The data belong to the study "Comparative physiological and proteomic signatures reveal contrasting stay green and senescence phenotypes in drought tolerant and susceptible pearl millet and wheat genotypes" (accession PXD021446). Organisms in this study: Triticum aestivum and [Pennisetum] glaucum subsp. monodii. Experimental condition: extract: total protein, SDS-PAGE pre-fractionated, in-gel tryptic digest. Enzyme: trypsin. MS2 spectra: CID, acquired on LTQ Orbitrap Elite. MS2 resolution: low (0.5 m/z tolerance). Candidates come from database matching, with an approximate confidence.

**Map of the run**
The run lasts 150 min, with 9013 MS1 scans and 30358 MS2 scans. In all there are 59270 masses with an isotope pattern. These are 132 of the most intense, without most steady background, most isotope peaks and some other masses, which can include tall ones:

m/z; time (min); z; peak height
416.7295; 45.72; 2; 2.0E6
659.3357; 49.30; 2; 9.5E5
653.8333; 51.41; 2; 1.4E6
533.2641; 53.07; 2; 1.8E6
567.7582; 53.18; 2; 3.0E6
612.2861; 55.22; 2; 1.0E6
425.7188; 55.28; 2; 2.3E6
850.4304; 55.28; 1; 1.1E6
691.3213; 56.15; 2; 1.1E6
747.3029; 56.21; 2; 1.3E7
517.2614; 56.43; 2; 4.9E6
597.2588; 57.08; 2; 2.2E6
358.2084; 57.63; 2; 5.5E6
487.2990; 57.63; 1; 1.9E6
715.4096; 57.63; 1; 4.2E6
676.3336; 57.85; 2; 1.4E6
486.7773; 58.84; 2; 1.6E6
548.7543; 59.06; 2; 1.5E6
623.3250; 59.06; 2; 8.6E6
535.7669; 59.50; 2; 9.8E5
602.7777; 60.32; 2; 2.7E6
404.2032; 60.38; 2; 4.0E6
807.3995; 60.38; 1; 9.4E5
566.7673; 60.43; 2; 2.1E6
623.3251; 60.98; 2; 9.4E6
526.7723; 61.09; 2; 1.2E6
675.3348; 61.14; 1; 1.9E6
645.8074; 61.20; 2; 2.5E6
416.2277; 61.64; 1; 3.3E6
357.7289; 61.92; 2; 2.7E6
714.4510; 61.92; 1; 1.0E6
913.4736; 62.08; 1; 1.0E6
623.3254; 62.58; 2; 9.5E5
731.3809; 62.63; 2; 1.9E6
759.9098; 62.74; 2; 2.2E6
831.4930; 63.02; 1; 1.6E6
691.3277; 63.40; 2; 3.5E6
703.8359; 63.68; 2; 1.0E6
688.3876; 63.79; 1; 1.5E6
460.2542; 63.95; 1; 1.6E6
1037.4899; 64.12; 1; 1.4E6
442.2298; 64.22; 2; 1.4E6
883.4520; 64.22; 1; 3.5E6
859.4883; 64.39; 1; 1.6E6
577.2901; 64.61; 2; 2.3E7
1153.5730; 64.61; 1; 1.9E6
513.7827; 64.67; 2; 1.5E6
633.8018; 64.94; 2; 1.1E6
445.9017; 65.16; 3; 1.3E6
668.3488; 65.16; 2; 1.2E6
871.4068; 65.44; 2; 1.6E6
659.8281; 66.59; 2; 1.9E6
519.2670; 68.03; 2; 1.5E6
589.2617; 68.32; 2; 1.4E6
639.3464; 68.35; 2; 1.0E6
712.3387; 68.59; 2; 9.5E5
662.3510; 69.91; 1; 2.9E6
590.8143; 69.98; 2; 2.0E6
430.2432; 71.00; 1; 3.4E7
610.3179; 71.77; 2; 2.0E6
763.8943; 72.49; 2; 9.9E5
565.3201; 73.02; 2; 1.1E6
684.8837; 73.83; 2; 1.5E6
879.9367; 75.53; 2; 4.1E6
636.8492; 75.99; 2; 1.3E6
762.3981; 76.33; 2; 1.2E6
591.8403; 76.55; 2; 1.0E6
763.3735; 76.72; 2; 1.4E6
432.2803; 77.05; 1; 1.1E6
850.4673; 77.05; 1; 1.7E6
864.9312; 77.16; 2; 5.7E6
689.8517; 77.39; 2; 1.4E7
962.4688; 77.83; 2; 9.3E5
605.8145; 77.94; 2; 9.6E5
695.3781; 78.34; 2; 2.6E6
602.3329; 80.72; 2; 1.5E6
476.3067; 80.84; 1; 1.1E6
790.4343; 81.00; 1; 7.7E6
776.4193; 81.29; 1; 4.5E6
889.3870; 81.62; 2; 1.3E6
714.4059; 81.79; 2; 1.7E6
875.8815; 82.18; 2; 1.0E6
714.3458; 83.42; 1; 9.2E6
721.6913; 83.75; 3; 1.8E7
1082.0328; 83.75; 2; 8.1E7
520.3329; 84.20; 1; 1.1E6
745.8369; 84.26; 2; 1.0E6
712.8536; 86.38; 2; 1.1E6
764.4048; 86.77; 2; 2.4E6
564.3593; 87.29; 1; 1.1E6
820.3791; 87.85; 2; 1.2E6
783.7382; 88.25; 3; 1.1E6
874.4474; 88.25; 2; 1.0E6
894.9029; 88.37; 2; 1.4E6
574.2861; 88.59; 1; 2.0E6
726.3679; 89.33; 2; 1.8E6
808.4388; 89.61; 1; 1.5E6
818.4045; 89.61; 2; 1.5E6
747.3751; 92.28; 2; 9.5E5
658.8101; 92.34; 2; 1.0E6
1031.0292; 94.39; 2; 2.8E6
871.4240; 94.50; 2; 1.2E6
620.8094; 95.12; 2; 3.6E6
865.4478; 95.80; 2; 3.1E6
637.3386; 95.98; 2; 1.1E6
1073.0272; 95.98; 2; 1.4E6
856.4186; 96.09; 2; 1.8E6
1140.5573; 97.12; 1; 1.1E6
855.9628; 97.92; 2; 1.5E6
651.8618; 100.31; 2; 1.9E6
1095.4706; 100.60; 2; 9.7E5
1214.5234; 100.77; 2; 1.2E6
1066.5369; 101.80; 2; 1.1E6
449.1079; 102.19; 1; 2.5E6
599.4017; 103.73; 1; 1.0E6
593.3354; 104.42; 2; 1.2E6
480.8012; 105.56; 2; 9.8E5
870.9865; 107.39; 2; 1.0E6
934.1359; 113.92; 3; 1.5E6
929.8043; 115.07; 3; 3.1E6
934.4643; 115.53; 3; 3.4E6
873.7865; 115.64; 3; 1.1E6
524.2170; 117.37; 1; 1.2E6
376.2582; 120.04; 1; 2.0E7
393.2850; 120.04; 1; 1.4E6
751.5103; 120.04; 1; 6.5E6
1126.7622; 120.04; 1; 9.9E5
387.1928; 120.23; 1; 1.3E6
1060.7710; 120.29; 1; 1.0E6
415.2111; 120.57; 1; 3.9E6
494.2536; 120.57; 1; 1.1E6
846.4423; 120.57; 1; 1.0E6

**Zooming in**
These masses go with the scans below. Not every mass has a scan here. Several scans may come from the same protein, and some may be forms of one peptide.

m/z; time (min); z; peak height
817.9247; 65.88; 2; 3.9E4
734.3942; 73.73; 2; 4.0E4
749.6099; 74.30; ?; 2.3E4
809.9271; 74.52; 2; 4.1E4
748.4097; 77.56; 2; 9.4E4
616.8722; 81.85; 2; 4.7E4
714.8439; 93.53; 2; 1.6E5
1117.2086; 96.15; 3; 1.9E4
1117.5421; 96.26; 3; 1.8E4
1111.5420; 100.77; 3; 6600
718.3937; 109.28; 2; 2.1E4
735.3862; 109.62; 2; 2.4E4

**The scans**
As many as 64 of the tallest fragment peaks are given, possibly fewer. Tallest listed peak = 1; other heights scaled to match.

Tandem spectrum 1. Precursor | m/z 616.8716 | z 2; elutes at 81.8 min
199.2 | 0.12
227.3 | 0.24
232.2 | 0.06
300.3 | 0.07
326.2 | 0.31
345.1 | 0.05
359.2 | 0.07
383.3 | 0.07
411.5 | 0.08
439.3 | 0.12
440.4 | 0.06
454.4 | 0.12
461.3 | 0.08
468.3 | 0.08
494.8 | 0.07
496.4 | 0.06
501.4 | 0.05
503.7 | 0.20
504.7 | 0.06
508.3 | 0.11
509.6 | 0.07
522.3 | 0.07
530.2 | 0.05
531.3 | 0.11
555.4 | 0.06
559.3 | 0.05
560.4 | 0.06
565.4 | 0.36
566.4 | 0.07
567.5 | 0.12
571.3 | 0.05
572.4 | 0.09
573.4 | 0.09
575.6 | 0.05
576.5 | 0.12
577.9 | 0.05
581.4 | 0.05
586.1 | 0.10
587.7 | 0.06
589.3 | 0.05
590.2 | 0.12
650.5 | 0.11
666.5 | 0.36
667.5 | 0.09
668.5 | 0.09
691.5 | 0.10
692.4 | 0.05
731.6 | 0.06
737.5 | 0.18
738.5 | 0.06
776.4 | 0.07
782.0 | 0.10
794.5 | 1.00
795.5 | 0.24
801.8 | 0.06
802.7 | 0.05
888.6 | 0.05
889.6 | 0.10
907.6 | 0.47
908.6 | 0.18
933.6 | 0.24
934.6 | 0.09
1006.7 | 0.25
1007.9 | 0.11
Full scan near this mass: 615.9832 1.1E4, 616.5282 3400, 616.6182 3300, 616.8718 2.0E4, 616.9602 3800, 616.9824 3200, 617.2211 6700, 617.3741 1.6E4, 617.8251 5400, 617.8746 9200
Assigned peaks:
794.5,y8
907.6,y9
666.5,y6
565.4,y5
326.2,b3
1006.7,y10
795.5,y8+i
227.3,b2
908.6,y9+i
737.5,y7
439.3,b4
199.2,a2
454.4,y9^2
567.5,b6
650.5,b7-H2O
508.3,y4
889.6,y9-H2O
667.5,y6+i
668.5,b7
411.5,a4
776.4,y8-H2O
566.4,y5+i
560.4,y11^2
232.2,y2
496.4,b5
738.5,y7+i
888.6,b9
Sequence: ILVIGATGYIGR
Conf.: confident
From: NmrA-like domain-containing protein (CFC21_012430, A0A9R1IWX8, Triticum aestivum)

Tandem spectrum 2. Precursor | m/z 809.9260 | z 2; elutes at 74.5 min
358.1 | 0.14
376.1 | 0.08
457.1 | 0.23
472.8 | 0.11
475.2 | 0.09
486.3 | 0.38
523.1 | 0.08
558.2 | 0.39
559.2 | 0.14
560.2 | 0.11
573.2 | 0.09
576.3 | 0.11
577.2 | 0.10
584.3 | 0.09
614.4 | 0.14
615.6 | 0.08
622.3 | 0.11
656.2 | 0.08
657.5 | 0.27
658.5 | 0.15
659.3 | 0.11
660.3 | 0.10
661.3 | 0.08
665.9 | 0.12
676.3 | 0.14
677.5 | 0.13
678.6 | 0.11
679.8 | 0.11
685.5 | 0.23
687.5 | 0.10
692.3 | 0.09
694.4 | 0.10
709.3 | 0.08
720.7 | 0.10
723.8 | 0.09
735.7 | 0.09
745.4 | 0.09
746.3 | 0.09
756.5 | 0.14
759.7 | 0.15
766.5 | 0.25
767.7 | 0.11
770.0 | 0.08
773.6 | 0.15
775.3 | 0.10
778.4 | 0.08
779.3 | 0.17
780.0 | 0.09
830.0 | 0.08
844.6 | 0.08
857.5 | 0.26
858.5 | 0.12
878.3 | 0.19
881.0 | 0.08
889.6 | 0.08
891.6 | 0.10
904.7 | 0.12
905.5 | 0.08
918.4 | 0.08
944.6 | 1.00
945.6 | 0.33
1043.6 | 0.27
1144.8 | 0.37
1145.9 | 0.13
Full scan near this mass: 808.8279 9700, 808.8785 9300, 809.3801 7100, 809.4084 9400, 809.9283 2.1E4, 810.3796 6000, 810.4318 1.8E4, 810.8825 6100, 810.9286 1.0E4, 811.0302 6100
Assigned peaks:
944.6,y9
558.2,b5-H2O
486.3,y4
1144.8,y11
945.6,y9+i
1043.6,y10
857.5,y8
685.5,y6
457.1,b4-H2O
614.4,y5
559.2,b5-H2O+i
358.1,b3-H2O
756.5,y7
1145.9,y11+i
665.9,y13^2
858.5,y8+i
576.3,b5
472.8,y9^2
475.2,b4
376.1,b3
Sequence: (+42.01)-MDSVTVSTAAKPTLR
Conf.: confident
From: NAD(P)H dehydrogenase (quinone) (LOC123057941, A0A3B6EDL2, Triticum aestivum)

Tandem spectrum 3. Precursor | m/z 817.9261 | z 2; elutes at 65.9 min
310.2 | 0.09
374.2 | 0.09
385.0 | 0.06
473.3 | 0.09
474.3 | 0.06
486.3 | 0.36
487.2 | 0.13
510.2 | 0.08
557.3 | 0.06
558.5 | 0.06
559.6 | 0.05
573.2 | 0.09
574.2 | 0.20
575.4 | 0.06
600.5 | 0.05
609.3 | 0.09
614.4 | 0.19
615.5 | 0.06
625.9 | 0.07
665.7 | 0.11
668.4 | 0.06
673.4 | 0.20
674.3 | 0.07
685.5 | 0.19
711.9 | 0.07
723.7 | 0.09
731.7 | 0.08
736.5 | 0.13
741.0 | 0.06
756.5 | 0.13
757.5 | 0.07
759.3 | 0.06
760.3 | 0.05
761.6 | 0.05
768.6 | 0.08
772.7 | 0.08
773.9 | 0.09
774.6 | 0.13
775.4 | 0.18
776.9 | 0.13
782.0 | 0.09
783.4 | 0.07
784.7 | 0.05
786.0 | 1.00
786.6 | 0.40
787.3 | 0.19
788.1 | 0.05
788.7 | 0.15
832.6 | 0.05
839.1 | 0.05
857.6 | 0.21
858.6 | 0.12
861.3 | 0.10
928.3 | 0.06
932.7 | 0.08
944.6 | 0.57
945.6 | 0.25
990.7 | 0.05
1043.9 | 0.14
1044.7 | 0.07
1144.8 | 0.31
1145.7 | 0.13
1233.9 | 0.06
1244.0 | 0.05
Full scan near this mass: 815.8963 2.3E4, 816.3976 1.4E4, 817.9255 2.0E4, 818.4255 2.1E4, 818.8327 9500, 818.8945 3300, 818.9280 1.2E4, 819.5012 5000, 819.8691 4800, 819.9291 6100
Against scan 2, the neutral mass is about 16.00 Da heavier. Recurring here: that scan's y4, y5, y6, y7, y8, y9 and y11.
Assigned peaks:
944.6,y9
486.3,y4
1144.8,y11
945.6,y9+i
857.6,y8
574.2,b5-H2O
673.4,b6-H2O
685.5,y6
614.4,y5
487.2,y4+i
1145.7,y11+i
756.5,y7
858.6,y8+i
473.3,b4-H2O
723.7,y14^2
374.2,b3-H2O
674.3,b6-H2O+i
757.5,y7+i
615.5,y5+i
668.4,y6-NH3
575.4,b5-H2O+i
Sequence: (+42.01)-M(+15.99)DSVTVSTAAKPTLR
Conf.: confident
From: NAD(P)H dehydrogenase (quinone) (LOC123057941, A0A3B6EDL2, Triticum aestivum)

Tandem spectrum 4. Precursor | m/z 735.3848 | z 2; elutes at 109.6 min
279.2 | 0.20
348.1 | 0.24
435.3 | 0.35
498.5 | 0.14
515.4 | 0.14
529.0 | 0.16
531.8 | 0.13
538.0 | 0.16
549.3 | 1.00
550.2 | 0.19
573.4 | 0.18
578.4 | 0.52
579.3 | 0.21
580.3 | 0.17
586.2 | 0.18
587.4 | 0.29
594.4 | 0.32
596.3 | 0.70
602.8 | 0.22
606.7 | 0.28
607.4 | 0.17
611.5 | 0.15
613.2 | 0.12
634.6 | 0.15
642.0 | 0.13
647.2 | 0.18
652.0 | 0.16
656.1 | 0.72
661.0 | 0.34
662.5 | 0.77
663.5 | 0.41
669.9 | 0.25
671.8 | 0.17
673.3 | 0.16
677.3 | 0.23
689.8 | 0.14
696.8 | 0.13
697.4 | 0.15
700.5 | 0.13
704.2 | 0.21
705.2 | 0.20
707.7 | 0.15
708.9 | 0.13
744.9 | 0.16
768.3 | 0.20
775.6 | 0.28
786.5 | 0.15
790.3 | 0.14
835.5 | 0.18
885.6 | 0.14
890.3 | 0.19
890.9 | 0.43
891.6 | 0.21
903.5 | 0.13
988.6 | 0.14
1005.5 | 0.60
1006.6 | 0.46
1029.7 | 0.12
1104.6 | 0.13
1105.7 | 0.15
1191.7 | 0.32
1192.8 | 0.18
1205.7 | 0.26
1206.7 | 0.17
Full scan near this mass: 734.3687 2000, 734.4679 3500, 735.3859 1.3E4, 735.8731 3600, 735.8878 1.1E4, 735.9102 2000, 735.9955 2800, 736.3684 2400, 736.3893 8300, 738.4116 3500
Assigned peaks:
549.3,y4
662.5,y5
596.3,b10^2
1005.5,y8
1006.6,y8+i
890.9,y7
663.5,y5+i
435.3,y3
1191.7,b10
775.6,y6
1205.7,y10
348.1,b3-H2O
677.3,b6-H2O
279.2,y2
550.2,y4+i
1192.8,b10+i
1206.7,y10+i
988.6,y8-NH3
1104.6,y9
903.5,b8-H2O
Sequence: YTTVDDLLNRFL
Conf.: confident
From: a variant or close relative of NmrA-like domain-containing protein (CFC21_012430, A0A9R1IWX8, Triticum aestivum)

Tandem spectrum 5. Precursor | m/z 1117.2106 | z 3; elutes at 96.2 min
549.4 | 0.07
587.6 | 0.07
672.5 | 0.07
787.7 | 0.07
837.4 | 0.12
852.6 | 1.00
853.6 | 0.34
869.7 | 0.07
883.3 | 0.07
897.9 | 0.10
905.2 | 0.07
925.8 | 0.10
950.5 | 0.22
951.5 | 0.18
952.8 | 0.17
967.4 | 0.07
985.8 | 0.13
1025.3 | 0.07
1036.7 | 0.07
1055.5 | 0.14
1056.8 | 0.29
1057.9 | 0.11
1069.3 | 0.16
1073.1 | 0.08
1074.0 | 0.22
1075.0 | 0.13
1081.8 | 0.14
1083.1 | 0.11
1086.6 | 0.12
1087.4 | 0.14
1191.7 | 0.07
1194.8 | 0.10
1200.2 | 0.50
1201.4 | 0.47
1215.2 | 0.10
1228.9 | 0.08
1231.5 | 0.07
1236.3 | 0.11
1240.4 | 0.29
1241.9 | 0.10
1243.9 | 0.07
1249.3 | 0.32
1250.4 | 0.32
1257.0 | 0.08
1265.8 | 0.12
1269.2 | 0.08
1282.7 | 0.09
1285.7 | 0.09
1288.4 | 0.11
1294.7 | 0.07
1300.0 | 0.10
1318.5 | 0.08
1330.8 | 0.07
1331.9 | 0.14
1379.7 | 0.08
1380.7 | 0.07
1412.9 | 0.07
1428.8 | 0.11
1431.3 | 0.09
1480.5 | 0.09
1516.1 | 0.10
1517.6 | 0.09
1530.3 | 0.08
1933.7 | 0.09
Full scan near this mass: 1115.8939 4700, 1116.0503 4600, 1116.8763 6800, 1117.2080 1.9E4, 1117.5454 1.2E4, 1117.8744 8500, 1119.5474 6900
Assigned peaks:
852.6,y8
1200.2,y23^2
853.6,y8+i
1249.3,b24^2
1240.4,b24-H2O^2
1056.8,y10
950.5,b9
1069.3,y21-H2O^2
985.8,y19^2
837.4,b8
1265.8,b12
1057.9,y10+i
1194.8,b11
1431.3,b28^2
1282.7,y13-NH3
1379.7,b13
1257.0,y24^2
587.6,y5
1380.7,b13+i
Sequence: IDHVDISGLPM(+15.99)ANPDLETDGGEGFPPAVEALR with an M+1 precursor
Conf.: probable
From: NAD(P)H dehydrogenase (quinone) (LOC123057941, A0A3B6EDL2, Triticum aestivum)

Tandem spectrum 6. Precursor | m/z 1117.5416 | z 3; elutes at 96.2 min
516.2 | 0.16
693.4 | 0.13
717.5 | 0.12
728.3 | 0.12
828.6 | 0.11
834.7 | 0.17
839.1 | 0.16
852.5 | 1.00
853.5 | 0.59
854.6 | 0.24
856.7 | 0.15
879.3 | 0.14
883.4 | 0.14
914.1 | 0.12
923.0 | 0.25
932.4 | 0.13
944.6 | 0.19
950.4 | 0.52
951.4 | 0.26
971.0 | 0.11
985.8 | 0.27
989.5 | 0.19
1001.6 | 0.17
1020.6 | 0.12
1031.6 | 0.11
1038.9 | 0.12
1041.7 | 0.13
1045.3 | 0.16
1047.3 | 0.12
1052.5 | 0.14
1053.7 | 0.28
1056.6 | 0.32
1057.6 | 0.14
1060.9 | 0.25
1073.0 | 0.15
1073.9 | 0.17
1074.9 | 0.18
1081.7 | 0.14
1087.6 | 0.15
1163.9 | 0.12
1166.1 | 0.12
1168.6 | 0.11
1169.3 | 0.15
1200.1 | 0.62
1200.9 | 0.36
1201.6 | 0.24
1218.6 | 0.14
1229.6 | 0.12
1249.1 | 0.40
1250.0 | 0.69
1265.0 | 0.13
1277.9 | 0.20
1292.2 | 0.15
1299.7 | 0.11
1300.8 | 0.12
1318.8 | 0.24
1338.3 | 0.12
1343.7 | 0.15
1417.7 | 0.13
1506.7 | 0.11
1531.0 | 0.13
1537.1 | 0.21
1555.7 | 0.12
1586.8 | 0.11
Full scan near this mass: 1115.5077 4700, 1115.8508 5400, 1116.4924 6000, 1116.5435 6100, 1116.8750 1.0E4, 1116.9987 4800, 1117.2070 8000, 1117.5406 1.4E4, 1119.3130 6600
Assigned peaks:
852.5,y8
1200.1,y23^2
853.5,y8+i
950.4,b9
1249.1,b24^2
1056.6,y10
985.8,y19^2
951.4,b9+i
879.3,y17^2
1057.6,y10+i
932.4,b9-H2O
693.4,b6
1300.8,y13+i
1047.3,b10
1299.7,y13
1168.6,y11-NH3
Sequence: IDHVDISGLPM(+15.99)ANPDLETDGGEGFPPAVEALR with an M+2 precursor
Conf.: probable
From: NAD(P)H dehydrogenase (quinone) (LOC123057941, A0A3B6EDL2, Triticum aestivum)

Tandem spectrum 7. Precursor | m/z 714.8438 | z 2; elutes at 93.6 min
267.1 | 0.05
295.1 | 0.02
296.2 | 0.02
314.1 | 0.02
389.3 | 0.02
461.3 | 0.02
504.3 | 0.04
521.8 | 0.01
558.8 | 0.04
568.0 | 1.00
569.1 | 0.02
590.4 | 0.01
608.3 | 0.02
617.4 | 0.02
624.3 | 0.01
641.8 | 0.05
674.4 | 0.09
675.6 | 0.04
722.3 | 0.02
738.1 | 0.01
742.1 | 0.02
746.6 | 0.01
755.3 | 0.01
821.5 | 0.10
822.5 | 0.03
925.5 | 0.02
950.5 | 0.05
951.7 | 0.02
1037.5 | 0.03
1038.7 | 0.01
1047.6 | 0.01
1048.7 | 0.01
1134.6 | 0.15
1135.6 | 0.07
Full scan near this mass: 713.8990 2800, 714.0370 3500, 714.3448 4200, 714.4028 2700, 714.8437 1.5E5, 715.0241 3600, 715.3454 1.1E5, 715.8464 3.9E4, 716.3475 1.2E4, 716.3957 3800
Assigned peaks:
568.0,y10^2
1134.6,y10
821.5,y7
674.4,y6
1135.6,y10+i
267.1,a2
950.5,y8
504.3,y4
675.6,y6+i
558.8,y10-H2O^2
1037.5,y9
822.5,y7+i
461.3,b4-H2O
951.7,y8+i
295.1,b2
617.4,y5
925.5,b8
389.3,y3
608.3,b5
1038.7,y9+i
Sequence: FFPSEFGLDVDR
Conf.: confident
From: NmrA-like domain-containing protein (CFC21_012430, A0A9R1IWX8, Triticum aestivum)

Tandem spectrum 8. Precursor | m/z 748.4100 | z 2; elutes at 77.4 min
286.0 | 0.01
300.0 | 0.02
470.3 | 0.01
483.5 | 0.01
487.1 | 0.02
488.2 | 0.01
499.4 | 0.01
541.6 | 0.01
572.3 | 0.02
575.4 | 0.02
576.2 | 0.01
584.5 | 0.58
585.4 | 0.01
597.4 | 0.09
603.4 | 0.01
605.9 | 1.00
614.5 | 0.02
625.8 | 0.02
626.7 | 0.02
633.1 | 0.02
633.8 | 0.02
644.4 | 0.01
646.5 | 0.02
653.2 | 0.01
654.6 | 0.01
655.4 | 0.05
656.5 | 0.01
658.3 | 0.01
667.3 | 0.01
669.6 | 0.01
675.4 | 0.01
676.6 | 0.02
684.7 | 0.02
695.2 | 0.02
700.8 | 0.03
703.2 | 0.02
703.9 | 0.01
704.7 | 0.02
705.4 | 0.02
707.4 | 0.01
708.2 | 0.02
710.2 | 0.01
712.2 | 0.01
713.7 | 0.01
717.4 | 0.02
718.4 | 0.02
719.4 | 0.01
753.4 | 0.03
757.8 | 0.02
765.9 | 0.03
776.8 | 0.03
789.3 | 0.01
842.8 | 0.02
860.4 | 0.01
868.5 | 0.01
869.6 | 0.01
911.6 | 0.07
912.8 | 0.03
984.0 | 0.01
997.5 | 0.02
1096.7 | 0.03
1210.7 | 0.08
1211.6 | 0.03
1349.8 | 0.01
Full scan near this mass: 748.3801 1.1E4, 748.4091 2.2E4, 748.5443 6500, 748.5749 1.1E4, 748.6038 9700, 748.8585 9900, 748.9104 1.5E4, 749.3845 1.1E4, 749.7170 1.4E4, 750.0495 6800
Assigned peaks:
605.9,y11^2
1210.7,y11
911.6,y8
655.4,y12^2
1211.6,y11+i
912.8,y8+i
753.4,b8
1096.7,y10-NH3
572.3,y5
646.5,y12-H2O^2
Sequence: DAVPSDPAK(+43.01)AQLLK
Conf.: possible
Alternatives: DAVPSDPAKAQLLK(+43.01), unlikely
Localization is not certain.
From: a variant or close relative of NmrA-like domain-containing protein (CFC21_012430, A0A9R1IWX8, Triticum aestivum)

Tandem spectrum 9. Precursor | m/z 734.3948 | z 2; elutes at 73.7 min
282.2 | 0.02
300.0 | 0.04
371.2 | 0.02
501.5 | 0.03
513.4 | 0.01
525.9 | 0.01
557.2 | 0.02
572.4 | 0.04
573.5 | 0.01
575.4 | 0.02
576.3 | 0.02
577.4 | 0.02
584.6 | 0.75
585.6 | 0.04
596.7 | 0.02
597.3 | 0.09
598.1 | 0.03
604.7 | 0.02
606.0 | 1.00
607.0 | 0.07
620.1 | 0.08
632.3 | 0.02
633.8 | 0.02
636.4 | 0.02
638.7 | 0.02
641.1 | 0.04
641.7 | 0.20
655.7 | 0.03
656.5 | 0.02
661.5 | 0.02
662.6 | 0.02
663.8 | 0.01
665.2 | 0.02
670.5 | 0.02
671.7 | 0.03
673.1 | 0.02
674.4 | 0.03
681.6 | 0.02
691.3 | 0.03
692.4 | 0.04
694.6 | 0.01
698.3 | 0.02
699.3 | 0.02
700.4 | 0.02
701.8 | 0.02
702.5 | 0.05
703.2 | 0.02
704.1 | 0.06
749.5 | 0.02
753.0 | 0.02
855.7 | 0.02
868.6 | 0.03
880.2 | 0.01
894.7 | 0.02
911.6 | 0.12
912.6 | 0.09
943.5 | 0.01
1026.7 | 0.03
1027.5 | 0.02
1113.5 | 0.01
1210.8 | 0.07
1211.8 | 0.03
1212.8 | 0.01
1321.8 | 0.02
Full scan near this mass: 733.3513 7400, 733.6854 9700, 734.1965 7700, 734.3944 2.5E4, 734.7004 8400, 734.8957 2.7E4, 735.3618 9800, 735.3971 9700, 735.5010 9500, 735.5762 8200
Assigned peaks:
606.0,y11^2
641.7,y12^2
911.6,y8
1210.8,y11
572.4,y5
1211.8,y11+i
868.6,a9
1026.7,y9
501.5,y4
557.2,b6
1321.8,b13
894.7,y8-NH3
1027.5,y9+i
573.5,y5+i
Sequence: DAAPSDPAK(+43.01)AQLLK
Conf.: likely
From: NmrA-like domain-containing protein (CFC21_012430, A0A9R1IWX8, Triticum aestivum), if the peptide is right

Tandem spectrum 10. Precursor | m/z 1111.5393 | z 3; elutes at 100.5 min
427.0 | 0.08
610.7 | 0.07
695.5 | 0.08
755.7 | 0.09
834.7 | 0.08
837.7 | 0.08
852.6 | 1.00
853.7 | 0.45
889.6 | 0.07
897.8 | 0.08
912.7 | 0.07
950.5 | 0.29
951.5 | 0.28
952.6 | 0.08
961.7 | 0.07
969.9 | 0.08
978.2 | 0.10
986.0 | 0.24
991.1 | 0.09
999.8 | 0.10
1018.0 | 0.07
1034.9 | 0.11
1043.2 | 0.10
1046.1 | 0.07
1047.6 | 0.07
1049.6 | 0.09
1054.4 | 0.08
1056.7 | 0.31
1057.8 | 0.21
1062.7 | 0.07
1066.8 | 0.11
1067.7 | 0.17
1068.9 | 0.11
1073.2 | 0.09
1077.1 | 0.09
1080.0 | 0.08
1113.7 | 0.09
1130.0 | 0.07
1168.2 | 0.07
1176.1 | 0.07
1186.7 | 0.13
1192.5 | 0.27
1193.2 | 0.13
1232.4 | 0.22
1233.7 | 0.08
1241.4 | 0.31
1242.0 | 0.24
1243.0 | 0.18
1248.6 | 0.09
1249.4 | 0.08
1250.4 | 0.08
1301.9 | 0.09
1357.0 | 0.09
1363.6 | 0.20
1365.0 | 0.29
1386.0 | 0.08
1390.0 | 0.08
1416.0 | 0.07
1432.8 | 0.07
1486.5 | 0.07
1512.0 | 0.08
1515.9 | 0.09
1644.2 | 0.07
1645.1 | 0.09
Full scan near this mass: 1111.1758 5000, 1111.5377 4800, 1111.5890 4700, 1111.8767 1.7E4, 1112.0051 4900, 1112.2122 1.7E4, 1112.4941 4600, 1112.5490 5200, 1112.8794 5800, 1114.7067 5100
Assigned peaks:
852.6,y8
853.7,y8+i
1056.7,y10
1241.4,b24^2
1365.0,b27-H2O^2
950.5,b9
1192.5,y23^2
1232.4,b24-H2O^2
1057.8,y10+i
999.8,y9
755.7,y7
1645.1,y16
1248.6,y24^2
1515.9,y15
837.7,b8
834.7,y8-H2O
427.0,y8^2
1432.8,a14
1046.1,b20^2
1047.6,b10
Sequence: IDHVDISGLPMANPDLETDGGEGFPPAVEALR
Conf.: probable
From: NAD(P)H dehydrogenase (quinone) (LOC123057941, A0A3B6EDL2, Triticum aestivum)

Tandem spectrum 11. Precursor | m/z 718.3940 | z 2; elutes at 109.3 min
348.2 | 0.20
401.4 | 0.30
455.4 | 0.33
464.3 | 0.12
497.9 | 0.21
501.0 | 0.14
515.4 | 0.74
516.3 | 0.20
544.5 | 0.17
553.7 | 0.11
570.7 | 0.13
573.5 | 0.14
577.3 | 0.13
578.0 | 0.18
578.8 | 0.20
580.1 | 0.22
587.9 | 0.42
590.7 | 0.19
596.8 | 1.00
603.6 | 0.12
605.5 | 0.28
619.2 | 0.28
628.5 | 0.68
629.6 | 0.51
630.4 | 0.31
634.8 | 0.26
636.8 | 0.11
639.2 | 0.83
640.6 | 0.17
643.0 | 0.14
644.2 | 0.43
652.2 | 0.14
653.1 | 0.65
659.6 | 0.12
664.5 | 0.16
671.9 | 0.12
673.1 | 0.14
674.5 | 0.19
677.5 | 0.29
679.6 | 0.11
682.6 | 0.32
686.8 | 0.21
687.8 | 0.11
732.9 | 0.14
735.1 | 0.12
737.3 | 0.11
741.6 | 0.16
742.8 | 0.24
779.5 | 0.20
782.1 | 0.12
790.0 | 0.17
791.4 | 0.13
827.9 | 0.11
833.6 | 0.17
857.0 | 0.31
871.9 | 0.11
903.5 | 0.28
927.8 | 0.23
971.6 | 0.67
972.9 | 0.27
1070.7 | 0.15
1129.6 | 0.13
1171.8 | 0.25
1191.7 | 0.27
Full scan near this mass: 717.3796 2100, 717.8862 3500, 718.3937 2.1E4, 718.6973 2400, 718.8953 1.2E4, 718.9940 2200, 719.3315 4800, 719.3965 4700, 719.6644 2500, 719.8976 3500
Assigned peaks:
515.4,y4
628.5,y5
971.6,y8
653.1,b11^2
401.4,y3
903.5,b8-H2O
1191.7,b10
1171.8,y10
348.2,b3-H2O
516.3,y4+i
741.6,y6
1070.7,y9
Sequence: YTTVDDLLNRLL
Conf.: confident
From: NmrA-like domain-containing protein (CFC21_012430, A0A9R1IWX8, Triticum aestivum)

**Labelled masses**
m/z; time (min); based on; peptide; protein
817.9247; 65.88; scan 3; (+42.01)-M(+15.99)DSVTVSTAAKPTLR; NAD(P)H dehydrogenase (quinone) (A0A3B6EDL2)
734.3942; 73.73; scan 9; DAAPSDPAK(+43.01)AQLLK (uncertain); NmrA-like domain-containing protein (A0A9R1IWX8), if the peptide is right
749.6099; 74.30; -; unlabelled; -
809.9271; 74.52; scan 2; (+42.01)-MDSVTVSTAAKPTLR; NAD(P)H dehydrogenase (quinone) (A0A3B6EDL2)
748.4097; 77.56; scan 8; DAVPSDPAK(+43.01)AQLLK (site uncertain); a variant or close relative of NmrA-like domain-containing protein (A0A9R1IWX8)
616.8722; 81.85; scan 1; ILVIGATGYIGR; NmrA-like domain-containing protein (A0A9R1IWX8)
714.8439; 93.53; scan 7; FFPSEFGLDVDR; NmrA-like domain-containing protein (A0A9R1IWX8)
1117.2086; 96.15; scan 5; IDHVDISGLPM(+15.99)ANPDLETDGGEGFPPAVEALR with an M+1 precursor; NAD(P)H dehydrogenase (quinone) (A0A3B6EDL2)
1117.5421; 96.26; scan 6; IDHVDISGLPM(+15.99)ANPDLETDGGEGFPPAVEALR with an M+2 precursor; NAD(P)H dehydrogenase (quinone) (A0A3B6EDL2)
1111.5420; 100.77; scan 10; IDHVDISGLPMANPDLETDGGEGFPPAVEALR; NAD(P)H dehydrogenase (quinone) (A0A3B6EDL2)
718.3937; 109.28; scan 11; YTTVDDLLNRLL; NmrA-like domain-containing protein (A0A9R1IWX8)
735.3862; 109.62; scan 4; YTTVDDLLNRFL; a variant or close relative of NmrA-like domain-containing protein (A0A9R1IWX8)

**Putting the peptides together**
- Scans 1, 4, 7, 8 and 11: 5 peptides of NmrA-like domain-containing protein (CFC21_012430, A0A9R1IWX8, Triticum aestivum) or of its close relatives. Scan 9 may belong here too.
- Scans 2, 3, 5, 6 and 10: 2 peptides of NAD(P)H dehydrogenase (quinone) (LOC123057941, A0A3B6EDL2, Triticum aestivum). These scans cover residues 1-15 and 49-80 of its 205 residues.